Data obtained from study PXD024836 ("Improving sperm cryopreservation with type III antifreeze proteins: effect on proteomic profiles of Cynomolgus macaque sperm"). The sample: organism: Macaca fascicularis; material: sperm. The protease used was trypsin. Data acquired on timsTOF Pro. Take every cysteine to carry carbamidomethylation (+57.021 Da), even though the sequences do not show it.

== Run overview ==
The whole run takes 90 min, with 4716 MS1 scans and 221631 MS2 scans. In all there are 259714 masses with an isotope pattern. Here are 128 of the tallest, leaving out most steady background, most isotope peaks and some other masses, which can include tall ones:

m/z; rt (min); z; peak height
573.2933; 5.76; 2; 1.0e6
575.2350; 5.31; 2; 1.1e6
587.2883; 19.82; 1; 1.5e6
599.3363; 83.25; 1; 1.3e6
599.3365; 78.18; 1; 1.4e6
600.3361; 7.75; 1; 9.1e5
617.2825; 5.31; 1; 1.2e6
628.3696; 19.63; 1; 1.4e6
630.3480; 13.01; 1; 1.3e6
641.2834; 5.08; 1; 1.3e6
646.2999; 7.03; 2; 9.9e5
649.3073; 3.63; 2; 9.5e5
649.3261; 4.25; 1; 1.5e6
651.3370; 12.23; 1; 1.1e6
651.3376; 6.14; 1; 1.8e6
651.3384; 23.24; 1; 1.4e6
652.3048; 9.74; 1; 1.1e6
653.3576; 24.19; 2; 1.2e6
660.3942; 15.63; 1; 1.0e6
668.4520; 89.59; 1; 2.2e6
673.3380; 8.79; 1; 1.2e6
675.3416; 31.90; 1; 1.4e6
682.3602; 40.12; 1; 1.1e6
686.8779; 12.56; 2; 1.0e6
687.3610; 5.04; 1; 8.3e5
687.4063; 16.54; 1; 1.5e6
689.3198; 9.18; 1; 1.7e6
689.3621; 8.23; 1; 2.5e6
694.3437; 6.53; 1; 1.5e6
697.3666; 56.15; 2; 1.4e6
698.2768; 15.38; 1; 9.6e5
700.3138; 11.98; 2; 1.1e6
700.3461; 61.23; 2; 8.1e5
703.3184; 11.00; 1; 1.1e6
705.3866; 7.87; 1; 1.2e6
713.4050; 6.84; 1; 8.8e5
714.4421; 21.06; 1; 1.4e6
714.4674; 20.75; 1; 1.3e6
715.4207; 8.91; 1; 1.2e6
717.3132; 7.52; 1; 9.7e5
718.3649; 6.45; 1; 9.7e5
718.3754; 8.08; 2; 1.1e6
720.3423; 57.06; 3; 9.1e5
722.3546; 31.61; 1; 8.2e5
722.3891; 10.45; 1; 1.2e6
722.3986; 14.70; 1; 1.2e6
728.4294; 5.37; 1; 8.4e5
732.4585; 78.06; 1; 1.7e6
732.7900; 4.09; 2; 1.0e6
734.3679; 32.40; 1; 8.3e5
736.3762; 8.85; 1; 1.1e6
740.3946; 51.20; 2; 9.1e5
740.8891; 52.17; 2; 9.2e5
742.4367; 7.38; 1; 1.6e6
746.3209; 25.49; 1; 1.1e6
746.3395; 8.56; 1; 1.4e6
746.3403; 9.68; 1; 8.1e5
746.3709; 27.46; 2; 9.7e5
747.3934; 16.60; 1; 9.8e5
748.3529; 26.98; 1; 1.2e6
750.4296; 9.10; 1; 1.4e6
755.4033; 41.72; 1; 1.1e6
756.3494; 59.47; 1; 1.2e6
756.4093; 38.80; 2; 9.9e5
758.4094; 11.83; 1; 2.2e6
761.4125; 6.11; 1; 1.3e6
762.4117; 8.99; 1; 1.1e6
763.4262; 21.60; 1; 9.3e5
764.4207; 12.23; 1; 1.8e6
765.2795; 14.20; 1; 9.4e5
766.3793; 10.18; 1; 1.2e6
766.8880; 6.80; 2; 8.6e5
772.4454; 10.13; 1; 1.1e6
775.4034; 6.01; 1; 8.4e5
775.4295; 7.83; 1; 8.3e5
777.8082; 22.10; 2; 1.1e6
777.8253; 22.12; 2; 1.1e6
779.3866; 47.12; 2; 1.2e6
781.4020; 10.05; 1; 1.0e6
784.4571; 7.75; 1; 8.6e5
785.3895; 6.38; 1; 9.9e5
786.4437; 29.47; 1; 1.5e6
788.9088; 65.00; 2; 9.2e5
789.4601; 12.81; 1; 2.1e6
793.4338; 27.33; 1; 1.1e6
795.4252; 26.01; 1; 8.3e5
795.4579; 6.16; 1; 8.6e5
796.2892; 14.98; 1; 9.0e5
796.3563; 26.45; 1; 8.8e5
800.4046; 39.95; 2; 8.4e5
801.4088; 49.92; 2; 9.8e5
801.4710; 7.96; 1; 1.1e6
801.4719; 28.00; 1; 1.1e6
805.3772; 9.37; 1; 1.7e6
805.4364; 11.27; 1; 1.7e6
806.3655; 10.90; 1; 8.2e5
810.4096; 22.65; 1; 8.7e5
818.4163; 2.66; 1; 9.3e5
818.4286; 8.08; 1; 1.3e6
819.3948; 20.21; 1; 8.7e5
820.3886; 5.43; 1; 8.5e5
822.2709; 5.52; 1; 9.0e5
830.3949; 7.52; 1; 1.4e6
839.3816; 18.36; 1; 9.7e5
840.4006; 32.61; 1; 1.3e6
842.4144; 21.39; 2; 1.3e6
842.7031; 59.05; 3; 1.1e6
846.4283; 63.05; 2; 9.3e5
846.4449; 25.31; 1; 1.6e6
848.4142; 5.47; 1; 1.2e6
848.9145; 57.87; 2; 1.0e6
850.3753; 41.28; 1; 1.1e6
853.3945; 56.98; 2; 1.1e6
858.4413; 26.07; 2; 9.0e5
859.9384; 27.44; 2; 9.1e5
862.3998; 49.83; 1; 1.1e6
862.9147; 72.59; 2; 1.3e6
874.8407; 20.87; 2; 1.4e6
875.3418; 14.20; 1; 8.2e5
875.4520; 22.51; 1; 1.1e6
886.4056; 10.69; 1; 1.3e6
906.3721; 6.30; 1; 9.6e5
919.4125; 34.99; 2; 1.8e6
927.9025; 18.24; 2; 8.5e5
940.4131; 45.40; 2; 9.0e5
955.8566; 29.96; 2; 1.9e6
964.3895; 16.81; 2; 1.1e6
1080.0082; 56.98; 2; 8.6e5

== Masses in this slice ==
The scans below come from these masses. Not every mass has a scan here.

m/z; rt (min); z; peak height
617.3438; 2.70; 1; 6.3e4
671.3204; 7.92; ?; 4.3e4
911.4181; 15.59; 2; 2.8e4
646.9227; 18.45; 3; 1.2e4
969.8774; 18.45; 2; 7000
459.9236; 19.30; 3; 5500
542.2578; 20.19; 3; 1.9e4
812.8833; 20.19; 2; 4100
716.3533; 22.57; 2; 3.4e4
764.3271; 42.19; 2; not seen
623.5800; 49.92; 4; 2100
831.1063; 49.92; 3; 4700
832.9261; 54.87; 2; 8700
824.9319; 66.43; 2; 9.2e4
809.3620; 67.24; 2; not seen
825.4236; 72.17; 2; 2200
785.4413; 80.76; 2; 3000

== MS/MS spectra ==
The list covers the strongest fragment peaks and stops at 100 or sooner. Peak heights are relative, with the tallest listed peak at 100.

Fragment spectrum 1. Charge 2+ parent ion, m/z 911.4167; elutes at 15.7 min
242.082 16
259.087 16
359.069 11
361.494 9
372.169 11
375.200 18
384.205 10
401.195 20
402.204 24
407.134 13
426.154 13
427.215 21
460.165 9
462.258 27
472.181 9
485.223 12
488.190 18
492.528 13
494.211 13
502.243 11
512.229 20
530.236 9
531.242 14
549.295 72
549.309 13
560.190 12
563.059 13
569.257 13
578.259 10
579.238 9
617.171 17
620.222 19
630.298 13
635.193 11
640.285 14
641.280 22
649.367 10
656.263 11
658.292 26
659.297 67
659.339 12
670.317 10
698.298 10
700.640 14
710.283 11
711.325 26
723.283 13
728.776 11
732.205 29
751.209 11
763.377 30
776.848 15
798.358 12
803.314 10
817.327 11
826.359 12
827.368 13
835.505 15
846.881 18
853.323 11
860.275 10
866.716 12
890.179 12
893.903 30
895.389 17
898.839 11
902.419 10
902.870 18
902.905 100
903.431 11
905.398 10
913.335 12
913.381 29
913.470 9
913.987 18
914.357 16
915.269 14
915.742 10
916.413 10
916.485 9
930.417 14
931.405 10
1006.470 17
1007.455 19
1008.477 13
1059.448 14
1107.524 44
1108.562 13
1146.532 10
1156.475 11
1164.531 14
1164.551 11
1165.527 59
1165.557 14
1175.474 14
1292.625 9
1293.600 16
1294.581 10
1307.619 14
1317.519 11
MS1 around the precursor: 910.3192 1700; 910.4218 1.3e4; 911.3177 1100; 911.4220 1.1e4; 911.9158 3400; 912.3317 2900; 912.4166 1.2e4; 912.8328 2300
Interpreted peaks:
y4 462.258
y5 +S 549.295
y7 +DV 763.377
y9 +NE 1006.470
y10 +T 1107.524
y11 +G 1164.551
y12 +Q 1292.625
y13++ +E 711.325
y15++ +TE 826.359
b4 401.195
b5 +E 530.236
b6 +Q 658.292
b9 +GTN 930.417
b10 +E 1059.448
y11-H2O 1146.532
b5-H2O 512.229
b6-H2O 640.285
b6-NH3 641.280
b7-NH3 698.298
b8-H2O 798.358
b9-NH3 913.381
b11-H2O 1156.475
a5 502.243
precursor-H2O++ 902.419
precursor-NH3++ 902.905
TNED internal 460.165
y11 iso1 1165.557
Potential peptides:
- LGTEEQGTNEDVSSVTR, 99%

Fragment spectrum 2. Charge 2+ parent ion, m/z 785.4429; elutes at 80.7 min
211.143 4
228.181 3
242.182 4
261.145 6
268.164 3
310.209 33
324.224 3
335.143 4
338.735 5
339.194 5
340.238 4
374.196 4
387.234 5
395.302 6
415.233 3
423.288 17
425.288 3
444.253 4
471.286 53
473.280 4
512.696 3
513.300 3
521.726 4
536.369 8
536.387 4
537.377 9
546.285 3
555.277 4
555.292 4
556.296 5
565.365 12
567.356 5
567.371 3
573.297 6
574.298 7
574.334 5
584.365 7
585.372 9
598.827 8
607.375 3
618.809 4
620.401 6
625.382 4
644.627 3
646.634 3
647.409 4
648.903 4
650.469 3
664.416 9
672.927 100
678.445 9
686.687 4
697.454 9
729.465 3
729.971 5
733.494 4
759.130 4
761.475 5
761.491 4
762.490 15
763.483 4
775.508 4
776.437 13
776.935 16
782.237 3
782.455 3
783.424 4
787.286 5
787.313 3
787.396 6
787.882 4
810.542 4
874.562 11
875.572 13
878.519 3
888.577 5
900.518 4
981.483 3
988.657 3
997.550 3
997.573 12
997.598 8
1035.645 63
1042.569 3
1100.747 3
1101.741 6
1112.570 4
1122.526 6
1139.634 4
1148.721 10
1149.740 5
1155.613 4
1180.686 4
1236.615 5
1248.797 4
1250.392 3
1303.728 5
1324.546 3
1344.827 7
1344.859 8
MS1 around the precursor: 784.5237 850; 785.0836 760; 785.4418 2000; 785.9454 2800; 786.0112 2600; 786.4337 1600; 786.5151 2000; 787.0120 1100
Interpreted peaks: -
Potential peptides: unidentified

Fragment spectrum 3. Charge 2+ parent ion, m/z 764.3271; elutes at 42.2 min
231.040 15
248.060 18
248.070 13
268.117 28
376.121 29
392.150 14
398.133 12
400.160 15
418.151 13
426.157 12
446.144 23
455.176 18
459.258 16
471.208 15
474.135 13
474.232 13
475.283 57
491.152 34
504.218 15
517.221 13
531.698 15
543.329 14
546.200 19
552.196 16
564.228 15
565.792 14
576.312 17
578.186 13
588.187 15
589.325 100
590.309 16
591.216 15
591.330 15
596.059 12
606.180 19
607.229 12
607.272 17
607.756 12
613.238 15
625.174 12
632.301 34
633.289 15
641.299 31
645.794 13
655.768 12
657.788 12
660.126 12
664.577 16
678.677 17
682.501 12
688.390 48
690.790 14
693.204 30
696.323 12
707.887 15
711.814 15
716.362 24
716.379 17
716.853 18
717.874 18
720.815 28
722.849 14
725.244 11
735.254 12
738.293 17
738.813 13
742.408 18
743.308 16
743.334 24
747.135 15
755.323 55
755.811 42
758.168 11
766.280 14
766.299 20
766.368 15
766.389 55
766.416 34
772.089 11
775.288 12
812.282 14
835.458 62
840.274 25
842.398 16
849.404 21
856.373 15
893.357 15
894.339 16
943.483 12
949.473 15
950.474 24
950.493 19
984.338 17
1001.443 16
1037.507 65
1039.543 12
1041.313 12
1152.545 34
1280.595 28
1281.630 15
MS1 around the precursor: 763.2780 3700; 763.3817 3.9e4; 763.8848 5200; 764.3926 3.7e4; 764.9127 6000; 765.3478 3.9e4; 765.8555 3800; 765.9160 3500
Interpreted peaks:
y4 475.283
y5 +N 589.325
y6 +V 688.390
y7 +F 835.458
y8 +D 950.493
y9 +S 1037.507
y10 +D 1152.545
y11 +Q 1280.595
y12++ +C 720.815
b2 +SC 248.070
b3 +Q 376.121
b4 +D 491.152
b5 +S 578.186
b6 +D 693.204
b7 +F 840.274
y11-NH3++ 632.301
y12-H2O++ 711.814
a7 812.282
precursor-H2O++ 755.323
precursor-NH3++ 755.811
QDSD internal 446.144
Potential peptides:
- SCQDSDFVNSQIK, 99%

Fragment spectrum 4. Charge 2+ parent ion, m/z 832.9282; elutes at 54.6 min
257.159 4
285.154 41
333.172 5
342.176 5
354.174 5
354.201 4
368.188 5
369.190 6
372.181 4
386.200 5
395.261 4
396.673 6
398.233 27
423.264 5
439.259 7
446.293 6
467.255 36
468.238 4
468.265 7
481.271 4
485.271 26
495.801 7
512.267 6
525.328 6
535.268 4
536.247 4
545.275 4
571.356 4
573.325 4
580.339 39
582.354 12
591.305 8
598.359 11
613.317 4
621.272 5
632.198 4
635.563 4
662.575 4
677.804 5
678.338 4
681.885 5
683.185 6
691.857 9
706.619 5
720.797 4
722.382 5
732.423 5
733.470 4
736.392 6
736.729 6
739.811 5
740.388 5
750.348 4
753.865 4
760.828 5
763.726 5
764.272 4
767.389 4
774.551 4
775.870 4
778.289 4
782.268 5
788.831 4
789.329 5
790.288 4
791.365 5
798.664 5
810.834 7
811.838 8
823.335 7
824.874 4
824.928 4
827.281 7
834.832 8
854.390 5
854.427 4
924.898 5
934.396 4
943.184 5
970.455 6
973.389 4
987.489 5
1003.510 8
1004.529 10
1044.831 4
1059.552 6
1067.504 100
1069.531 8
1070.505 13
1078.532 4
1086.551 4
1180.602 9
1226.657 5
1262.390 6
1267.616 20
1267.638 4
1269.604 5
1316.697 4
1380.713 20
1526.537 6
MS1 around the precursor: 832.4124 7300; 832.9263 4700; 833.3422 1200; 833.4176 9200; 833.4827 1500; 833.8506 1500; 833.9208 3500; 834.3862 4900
Interpreted peaks:
y5 573.325
y6 +Y 736.392
y8 +SM(+15.99) 970.455
y9 +P 1067.504
y10 +L 1180.602
y11 +S 1267.638
y12 +I 1380.713
y13++ +V 740.388
b3 +NAV 285.154
b4 +I 398.233
b5 +S 485.271
b6 +L 598.359
y9-CH4SO 1003.510
y14-NH3++ 767.389
b5-H2O 467.255
b5-NH3 468.238
b6-H2O 580.339
a3 257.159
Potential peptides:
- NAVISLPSM(+15.99)YEGLVR, 99%

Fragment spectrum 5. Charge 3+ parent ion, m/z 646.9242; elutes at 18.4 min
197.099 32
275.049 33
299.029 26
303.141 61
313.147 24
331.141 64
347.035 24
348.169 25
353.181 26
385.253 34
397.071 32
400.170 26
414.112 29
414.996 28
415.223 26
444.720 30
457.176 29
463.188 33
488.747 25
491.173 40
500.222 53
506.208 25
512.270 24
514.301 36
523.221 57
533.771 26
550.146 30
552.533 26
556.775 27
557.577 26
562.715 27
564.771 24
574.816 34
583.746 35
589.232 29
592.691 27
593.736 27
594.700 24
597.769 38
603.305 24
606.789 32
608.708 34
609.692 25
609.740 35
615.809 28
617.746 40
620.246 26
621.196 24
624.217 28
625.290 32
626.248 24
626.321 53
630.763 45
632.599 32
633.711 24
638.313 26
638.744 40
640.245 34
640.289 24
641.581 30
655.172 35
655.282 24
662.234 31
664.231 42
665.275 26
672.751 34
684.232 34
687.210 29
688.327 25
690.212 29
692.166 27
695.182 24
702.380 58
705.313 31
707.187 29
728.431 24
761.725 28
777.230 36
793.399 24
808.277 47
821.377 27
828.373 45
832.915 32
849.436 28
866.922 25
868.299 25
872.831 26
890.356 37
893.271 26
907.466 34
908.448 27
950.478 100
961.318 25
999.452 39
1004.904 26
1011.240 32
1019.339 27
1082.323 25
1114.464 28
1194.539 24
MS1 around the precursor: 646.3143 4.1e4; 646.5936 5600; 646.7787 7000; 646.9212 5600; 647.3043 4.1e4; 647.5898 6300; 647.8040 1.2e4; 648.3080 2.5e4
Interpreted peaks:
y4 512.270
y5 +N 626.321
y7 +SD 828.373
y9 +GN 999.452
y9++ 500.222
y10 +D 1114.464
b3 +CGL 331.141
b4 +C 491.173
b6 +GN 662.234
y11-NH3++ 630.763
b7-NH3 808.277
a3 303.141
Potential peptides:
- CGLCGNYDGNSDNDHLK, 85%
- something else, 15%

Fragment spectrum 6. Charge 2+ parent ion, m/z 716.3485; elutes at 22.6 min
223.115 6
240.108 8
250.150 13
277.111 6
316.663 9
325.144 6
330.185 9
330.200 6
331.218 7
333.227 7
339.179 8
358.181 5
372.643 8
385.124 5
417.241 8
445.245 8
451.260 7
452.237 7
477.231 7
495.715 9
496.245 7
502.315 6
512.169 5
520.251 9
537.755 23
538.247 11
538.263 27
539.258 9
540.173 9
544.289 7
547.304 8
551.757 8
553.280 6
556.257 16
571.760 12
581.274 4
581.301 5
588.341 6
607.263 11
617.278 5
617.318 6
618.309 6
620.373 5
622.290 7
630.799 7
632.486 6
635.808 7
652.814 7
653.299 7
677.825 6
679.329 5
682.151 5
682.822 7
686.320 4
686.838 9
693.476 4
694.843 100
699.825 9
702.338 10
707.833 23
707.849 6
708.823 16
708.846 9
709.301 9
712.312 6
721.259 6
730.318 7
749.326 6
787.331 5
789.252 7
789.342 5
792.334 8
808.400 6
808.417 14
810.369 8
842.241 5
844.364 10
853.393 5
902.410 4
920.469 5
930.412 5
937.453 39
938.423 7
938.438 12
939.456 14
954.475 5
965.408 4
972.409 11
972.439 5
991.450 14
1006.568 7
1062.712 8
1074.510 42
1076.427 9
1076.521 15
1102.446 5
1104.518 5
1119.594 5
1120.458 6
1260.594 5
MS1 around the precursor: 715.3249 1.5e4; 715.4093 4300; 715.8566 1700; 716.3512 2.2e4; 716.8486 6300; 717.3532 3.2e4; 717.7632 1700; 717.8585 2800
Interpreted peaks: -
Potential peptides: not identified

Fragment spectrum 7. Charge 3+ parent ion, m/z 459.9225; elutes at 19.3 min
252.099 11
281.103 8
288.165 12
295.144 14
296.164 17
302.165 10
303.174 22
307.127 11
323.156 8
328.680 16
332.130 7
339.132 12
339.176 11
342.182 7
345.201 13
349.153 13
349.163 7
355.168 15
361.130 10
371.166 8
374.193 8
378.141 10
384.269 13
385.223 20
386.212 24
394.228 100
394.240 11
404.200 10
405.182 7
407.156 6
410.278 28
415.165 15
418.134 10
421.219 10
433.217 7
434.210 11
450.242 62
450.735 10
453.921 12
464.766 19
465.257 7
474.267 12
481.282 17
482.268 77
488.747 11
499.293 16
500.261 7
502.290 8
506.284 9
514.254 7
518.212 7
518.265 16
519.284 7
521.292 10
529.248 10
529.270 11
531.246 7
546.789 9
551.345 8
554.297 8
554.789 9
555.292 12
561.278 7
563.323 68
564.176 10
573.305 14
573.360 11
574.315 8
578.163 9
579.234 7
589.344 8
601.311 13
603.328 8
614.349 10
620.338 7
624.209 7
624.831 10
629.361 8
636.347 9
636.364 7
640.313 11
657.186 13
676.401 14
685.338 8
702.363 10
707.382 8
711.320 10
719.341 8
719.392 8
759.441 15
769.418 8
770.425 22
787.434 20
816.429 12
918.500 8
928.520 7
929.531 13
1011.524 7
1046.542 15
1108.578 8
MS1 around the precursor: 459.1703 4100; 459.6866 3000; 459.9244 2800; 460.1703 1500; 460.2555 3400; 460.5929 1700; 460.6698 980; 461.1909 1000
Interpreted peaks:
y2 +QR 303.174
y3 +F 450.242
y4 +L 563.323
y5 +L 676.401
y6 +T(-18.01) 759.441
y8 +DH 1011.524
y9 +P 1108.578
y9++ 554.789
b4 482.268
b6 +HT(-18.01) 702.363
b8 +LL 928.520
b8++ 464.766
y3-NH3 433.217
b5-H2O 601.311
b6-NH3 685.338
precursor-H2O+++ 453.921
y9++ iso1 555.292
Potential peptides:
- IRPDHT(-18.01)LLFQR, 85%
- something else, 15%

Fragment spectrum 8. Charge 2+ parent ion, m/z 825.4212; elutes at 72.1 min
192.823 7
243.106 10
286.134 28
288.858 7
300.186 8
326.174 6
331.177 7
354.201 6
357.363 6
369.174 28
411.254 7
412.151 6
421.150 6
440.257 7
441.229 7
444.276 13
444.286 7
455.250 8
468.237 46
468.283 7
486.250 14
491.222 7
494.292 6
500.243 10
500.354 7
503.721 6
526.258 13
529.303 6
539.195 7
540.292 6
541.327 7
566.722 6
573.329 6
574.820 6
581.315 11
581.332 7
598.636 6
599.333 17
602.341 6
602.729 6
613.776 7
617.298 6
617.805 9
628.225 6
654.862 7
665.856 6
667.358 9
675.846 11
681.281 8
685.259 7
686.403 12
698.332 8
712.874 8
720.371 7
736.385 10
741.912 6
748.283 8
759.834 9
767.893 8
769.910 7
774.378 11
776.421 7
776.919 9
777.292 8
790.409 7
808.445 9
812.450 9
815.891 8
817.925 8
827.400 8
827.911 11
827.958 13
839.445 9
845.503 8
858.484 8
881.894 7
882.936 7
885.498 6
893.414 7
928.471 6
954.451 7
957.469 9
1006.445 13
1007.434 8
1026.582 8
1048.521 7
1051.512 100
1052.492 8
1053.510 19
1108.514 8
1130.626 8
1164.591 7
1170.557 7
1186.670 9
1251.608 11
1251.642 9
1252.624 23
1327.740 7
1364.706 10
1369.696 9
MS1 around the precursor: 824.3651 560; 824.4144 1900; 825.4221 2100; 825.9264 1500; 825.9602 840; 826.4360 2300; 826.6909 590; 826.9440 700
Interpreted peaks:
y4 444.286
y5 +E 573.329
y6 +Y 736.385
y8 +SM 954.451
y9 +P 1051.512
y9++ 526.258
y10 +L 1164.591
y11 +S 1251.608
y12 +I 1364.706
b3 +N(+0.98)AV 286.134
b5 +IS 486.250
b6 +L 599.333
y11-NH3++ 617.805
b5-H2O 468.237
b6-H2O 581.315
VIS internal 300.186
ISLP internal 411.254
Potential peptides:
- N(+0.98)AVISLPSMYEGLVR, 98%

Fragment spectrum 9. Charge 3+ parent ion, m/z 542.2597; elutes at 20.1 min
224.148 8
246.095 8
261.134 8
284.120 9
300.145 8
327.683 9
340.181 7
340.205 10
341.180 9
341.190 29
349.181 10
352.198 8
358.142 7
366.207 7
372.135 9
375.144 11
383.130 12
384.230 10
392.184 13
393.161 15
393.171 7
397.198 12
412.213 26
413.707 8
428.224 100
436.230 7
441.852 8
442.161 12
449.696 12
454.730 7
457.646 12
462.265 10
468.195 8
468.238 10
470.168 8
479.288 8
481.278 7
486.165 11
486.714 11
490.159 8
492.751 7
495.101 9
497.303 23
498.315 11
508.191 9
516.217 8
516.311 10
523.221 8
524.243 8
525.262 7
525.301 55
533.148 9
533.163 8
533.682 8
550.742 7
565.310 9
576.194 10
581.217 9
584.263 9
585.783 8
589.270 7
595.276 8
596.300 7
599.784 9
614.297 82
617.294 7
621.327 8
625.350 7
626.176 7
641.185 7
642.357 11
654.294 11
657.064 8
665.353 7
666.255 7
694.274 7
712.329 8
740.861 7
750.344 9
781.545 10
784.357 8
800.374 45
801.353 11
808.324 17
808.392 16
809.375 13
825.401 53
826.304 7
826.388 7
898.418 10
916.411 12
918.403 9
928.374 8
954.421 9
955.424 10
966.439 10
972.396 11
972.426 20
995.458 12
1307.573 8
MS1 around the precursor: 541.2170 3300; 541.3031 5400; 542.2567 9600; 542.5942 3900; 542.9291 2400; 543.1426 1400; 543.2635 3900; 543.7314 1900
Interpreted peaks:
y3 +HGK 341.190
y4 +S 428.224
y5 +W 614.297
y6 +W 800.374
y8 +GD 972.426
y8++ 486.714
y9++ +Q 550.742
b4 412.213
b5 +I 525.301
b8 +QGD 825.401
y6-NH3++ 392.184
y7-NH3++ 449.696
y8-H2O 954.421
a5 497.303
GPE internal 284.120
PEI internal 340.181
WSHG internal 468.195
PEIQ internal 468.238
PEIQG internal 525.262
y8-H2O iso1 955.424
Potential peptides:
- KGPEIQGDWWSHGK, 99%

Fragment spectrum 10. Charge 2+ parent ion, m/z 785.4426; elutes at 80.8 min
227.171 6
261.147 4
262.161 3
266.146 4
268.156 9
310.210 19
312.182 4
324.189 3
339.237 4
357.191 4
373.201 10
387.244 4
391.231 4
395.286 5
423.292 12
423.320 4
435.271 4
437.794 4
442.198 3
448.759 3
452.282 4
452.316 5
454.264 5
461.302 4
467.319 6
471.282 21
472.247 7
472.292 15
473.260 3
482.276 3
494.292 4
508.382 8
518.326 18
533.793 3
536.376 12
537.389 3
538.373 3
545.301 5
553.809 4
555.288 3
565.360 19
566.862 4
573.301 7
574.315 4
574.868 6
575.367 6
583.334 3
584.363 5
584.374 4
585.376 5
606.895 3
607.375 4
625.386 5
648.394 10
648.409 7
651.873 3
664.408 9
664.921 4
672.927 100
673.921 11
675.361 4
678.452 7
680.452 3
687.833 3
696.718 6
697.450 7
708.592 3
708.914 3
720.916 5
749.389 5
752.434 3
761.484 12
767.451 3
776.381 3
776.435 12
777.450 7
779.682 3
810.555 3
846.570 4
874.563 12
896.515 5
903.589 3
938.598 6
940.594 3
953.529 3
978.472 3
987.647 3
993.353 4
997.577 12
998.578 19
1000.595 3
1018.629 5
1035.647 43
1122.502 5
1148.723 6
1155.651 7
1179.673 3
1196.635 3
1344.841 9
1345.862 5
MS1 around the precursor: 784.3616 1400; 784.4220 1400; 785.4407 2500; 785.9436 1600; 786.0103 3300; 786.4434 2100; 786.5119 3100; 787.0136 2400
Interpreted peaks:
y3 +PEK 373.201
y11 1155.651
y12++ +F 651.873
b5 472.247
b6 +T 573.301
b9 +PLL 896.515
b10 +T 997.577
b6-H2O 555.288
b12-H2O 1179.673
a6 545.301
precursor-H2O++ 776.435
Potential peptides:
- PGLFGTPLLTSLPEK, 65%
- something else, 35%

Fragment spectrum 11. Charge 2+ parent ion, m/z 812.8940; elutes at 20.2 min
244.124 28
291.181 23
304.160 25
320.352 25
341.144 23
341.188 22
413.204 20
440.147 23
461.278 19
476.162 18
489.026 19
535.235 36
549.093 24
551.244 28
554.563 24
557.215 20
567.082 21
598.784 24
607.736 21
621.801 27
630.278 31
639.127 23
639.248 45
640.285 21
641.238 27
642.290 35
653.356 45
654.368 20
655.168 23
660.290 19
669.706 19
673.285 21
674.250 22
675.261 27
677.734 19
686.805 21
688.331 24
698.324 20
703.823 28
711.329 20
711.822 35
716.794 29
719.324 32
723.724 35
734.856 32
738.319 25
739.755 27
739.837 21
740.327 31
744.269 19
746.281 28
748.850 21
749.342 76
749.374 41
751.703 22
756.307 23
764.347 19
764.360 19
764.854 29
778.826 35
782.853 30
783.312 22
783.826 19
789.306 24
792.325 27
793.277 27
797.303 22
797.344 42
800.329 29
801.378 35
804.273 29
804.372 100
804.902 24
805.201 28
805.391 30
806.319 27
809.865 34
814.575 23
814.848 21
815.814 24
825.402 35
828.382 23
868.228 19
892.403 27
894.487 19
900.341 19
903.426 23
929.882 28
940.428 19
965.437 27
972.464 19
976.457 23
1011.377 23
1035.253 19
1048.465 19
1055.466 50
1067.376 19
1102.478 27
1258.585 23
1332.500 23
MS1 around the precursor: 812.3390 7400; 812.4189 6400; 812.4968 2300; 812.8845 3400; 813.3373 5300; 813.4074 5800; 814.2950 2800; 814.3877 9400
Interpreted peaks:
y3 +HGK 341.188
y13++ 748.850
b6 653.356
b8 +GD 825.402
b8++ 413.204
b12++ 711.329
b13++ +G 739.837
y12-NH3++ 711.822
y13-NH3++ 740.327
precursor-NH3++ 804.372
Potential peptides:
- KGPEIQGDWWSHGK, 80%
- something else, 20%

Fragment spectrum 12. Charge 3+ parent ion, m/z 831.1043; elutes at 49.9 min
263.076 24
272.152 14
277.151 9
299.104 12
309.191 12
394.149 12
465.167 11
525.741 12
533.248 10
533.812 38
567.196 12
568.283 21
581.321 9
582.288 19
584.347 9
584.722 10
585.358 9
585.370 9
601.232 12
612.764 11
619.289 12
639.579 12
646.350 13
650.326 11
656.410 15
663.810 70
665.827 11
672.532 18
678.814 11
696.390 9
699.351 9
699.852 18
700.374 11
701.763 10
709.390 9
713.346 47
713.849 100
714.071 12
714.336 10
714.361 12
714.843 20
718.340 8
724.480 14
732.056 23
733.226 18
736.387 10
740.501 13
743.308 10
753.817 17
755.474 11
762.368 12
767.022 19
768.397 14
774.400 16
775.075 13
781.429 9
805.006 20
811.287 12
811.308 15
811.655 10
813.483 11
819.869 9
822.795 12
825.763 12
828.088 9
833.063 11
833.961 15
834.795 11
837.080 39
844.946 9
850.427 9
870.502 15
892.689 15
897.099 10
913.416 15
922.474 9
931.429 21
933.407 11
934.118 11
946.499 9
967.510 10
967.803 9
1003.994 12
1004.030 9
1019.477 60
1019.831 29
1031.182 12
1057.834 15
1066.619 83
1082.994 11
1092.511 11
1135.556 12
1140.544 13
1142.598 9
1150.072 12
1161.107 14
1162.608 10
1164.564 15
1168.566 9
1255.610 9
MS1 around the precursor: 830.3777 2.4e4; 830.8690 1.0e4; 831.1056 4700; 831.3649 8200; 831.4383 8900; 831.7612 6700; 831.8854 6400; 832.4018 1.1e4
Interpreted peaks:
y5 585.370
y6 +A 656.410
y7 +V 755.474
y8 +D 870.502
y10 +PV 1066.619
y10++ 533.812
y21++ 1161.107
y21+++ 774.400
b6 601.232
b9 +KPS 913.416
b10++ +H 525.741
b11++ +L 582.288
b12++ +Y 663.810
b13++ +V 713.346
y14-NH3++ 781.429
Potential peptides:
- VAEEGDKPSHLYVPVDVAVTLPR, 90%

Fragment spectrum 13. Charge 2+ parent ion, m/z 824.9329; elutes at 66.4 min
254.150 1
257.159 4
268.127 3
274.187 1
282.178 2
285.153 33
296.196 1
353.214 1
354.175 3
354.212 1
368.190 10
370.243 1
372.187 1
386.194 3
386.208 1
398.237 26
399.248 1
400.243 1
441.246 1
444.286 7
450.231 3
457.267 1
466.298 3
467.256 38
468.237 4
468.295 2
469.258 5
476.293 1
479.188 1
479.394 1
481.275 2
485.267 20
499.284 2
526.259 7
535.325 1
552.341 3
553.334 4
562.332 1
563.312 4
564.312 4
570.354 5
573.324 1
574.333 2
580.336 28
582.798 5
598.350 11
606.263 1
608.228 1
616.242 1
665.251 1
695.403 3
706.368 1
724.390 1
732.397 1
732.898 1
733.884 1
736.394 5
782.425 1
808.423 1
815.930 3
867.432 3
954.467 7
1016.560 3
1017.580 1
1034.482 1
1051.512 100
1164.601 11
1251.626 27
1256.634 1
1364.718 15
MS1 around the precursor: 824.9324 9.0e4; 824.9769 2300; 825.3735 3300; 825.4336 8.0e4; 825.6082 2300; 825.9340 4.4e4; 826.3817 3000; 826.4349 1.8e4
Against scan 8, the neutral mass is about 0.98 Da lighter. Recurring here: scan 8's y5, y6, y8, y9, y9++, y10, y11 and y12. Shifted by that mass: that scan's b3 to 285.153, b5 to 485.267, b6 to 598.350.
Interpreted peaks:
y2 +VR 274.187
y4 +GL 444.286
y5 +E 573.324
y6 +Y 736.394
y7 +M 867.432
y8 +S 954.467
y9 +P 1051.512
y9++ 526.259
y10 +L 1164.601
y10++ 582.798
y11 +S 1251.626
y12 +I 1364.718
y13++ +V 732.397
b3 +NAV 285.153
b4 +I 398.237
b5 +S 485.267
b6 +L 598.350
b7 +P 695.403
b8 +S 782.425
y3-NH3 370.243
y9-NH3 1034.482
b3-NH3 268.127
b5-H2O 467.256
b5-NH3 468.237
b6-H2O 580.336
a3 257.159
a6 570.354
precursor-H2O++ 815.930
PSMY internal 479.188
PSMYE internal 608.228
PSMYEG internal 665.251
y13++ iso1 732.898
Potential peptides:
- NAVISLPSMYEGLVR, 99%

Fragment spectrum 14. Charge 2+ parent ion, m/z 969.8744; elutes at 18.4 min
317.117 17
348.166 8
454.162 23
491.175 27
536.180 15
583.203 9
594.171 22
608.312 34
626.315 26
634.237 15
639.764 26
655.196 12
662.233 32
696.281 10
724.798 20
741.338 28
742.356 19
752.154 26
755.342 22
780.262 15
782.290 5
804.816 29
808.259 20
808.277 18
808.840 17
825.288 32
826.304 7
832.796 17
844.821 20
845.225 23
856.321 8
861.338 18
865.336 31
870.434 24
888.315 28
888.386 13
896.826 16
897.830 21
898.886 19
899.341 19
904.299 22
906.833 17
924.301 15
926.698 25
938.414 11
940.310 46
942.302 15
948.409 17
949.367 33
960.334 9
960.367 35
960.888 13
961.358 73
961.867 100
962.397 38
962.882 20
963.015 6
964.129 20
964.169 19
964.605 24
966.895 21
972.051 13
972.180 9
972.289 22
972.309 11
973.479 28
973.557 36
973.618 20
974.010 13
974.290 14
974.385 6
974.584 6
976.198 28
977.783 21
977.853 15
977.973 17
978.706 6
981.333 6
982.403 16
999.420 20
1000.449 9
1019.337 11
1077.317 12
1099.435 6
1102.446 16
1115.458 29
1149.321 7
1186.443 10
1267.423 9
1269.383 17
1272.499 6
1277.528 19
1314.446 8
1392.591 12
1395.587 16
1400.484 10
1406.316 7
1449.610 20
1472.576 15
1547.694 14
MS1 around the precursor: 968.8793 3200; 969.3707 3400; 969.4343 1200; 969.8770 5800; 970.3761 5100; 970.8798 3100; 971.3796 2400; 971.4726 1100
The same neutral mass as scan 5, in a different charge state and at about the same time. The peaks in common include scan 5's b4, b6 and y5.
Interpreted peaks:
y5 626.315
y6 +D 741.338
y9 +GNS 999.420
y11 +YD 1277.528
y12++ +N 696.281
y13++ +G 724.798
y14++ +C 804.816
y15++ +L 861.338
b4 491.175
b6 +GN 662.233
b7 +Y 825.288
b8 +D 940.310
b16++ 896.826
y5-H2O 608.312
y9-NH3 982.403
b7-NH3 808.277
b16-NH3++ 888.315
a6 634.237
precursor-H2O++ 960.888
precursor-NH3++ 961.358
precursor-NH3++ iso1 961.867
Potential peptides:
- CGLCGNYDGNSDNDHLK, 70%
- something else, 30%

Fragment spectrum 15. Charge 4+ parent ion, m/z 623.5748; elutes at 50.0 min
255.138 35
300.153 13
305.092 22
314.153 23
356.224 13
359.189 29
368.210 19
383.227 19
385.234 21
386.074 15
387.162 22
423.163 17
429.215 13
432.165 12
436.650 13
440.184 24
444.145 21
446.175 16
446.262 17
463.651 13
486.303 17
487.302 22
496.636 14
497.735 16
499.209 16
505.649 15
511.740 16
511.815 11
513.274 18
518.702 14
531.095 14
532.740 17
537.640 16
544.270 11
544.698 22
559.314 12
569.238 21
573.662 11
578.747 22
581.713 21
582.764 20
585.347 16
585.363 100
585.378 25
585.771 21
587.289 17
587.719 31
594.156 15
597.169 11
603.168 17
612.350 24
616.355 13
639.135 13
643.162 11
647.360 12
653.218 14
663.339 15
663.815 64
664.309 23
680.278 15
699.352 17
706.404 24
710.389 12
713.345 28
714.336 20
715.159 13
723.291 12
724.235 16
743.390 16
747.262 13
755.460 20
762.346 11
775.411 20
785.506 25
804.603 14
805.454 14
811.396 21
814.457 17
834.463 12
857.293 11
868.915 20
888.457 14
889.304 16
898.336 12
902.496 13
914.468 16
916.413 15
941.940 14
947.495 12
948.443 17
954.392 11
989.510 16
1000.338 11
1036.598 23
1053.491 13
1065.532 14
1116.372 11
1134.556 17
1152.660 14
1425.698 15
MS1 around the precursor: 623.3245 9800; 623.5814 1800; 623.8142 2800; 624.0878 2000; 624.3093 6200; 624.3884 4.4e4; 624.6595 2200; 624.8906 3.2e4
The same neutral mass as scan 12, in a different charge state and at about the same time. Recurring here: scan 12's b12++, b13++, y5 and y7.
Interpreted peaks:
y4 486.303
y5 +V 585.378
y7 +VA 755.460
b3 +VAE 300.153
b12++ 663.815
b13 +V 1425.698
b13++ 713.345
b15++ +PV 811.396
b16++ +D 868.915
y2-NH3 255.138
Potential peptides:
- VAEEGDKPSHLYVPVDVAVTLPR, 90%

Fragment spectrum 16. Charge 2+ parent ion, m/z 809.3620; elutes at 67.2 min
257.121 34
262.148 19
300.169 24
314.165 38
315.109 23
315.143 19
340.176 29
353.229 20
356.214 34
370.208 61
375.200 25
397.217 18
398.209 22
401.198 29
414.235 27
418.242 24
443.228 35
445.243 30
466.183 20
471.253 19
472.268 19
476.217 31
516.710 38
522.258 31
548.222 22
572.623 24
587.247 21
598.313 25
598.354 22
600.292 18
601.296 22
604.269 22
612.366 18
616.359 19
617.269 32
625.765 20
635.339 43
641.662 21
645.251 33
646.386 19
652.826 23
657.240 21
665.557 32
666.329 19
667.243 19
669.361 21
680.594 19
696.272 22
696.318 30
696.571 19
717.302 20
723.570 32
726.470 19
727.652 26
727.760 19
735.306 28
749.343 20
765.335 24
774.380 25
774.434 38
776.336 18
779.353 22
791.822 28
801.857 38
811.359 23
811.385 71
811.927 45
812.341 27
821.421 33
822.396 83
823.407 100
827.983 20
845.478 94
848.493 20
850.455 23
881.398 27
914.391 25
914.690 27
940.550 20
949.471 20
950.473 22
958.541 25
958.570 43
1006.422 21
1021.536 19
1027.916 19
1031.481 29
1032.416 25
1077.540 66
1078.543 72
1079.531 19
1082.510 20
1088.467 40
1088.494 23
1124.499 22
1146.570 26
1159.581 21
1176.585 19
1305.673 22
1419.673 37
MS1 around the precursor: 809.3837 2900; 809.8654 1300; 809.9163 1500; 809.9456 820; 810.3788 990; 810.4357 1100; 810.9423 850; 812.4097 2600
Interpreted peaks:
y3 +WDR 476.217
y6 +IGQ 774.380
y8 +PC 1031.481
y9 +G 1088.494
y12++ +NAC 717.302
b4 370.208
y4-NH3 587.247
b11-H2O 1124.499
Potential peptides:
- LANACGPCIGQWDR, 55%
- something else, 45%

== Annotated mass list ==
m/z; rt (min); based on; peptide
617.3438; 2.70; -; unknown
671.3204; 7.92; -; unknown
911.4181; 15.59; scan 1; LGTEEQGTNEDVSSVTR
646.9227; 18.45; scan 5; CGLCGNYDGNSDNDHLK
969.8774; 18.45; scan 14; CGLCGNYDGNSDNDHLK (uncertain)
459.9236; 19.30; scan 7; IRPDHT(-18.01)LLFQR
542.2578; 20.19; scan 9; KGPEIQGDWWSHGK
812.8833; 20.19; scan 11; KGPEIQGDWWSHGK (uncertain)
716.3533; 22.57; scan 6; unknown
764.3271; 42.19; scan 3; SCQDSDFVNSQIK
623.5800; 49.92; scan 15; VAEEGDKPSHLYVPVDVAVTLPR
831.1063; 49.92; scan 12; VAEEGDKPSHLYVPVDVAVTLPR
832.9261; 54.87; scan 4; NAVISLPSM(+15.99)YEGLVR
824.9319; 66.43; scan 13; NAVISLPSMYEGLVR
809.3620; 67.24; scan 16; LANACGPCIGQWDR (uncertain)
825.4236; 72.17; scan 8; N(+0.98)AVISLPSMYEGLVR
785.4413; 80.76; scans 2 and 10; PGLFGTPLLTSLPEK (uncertain)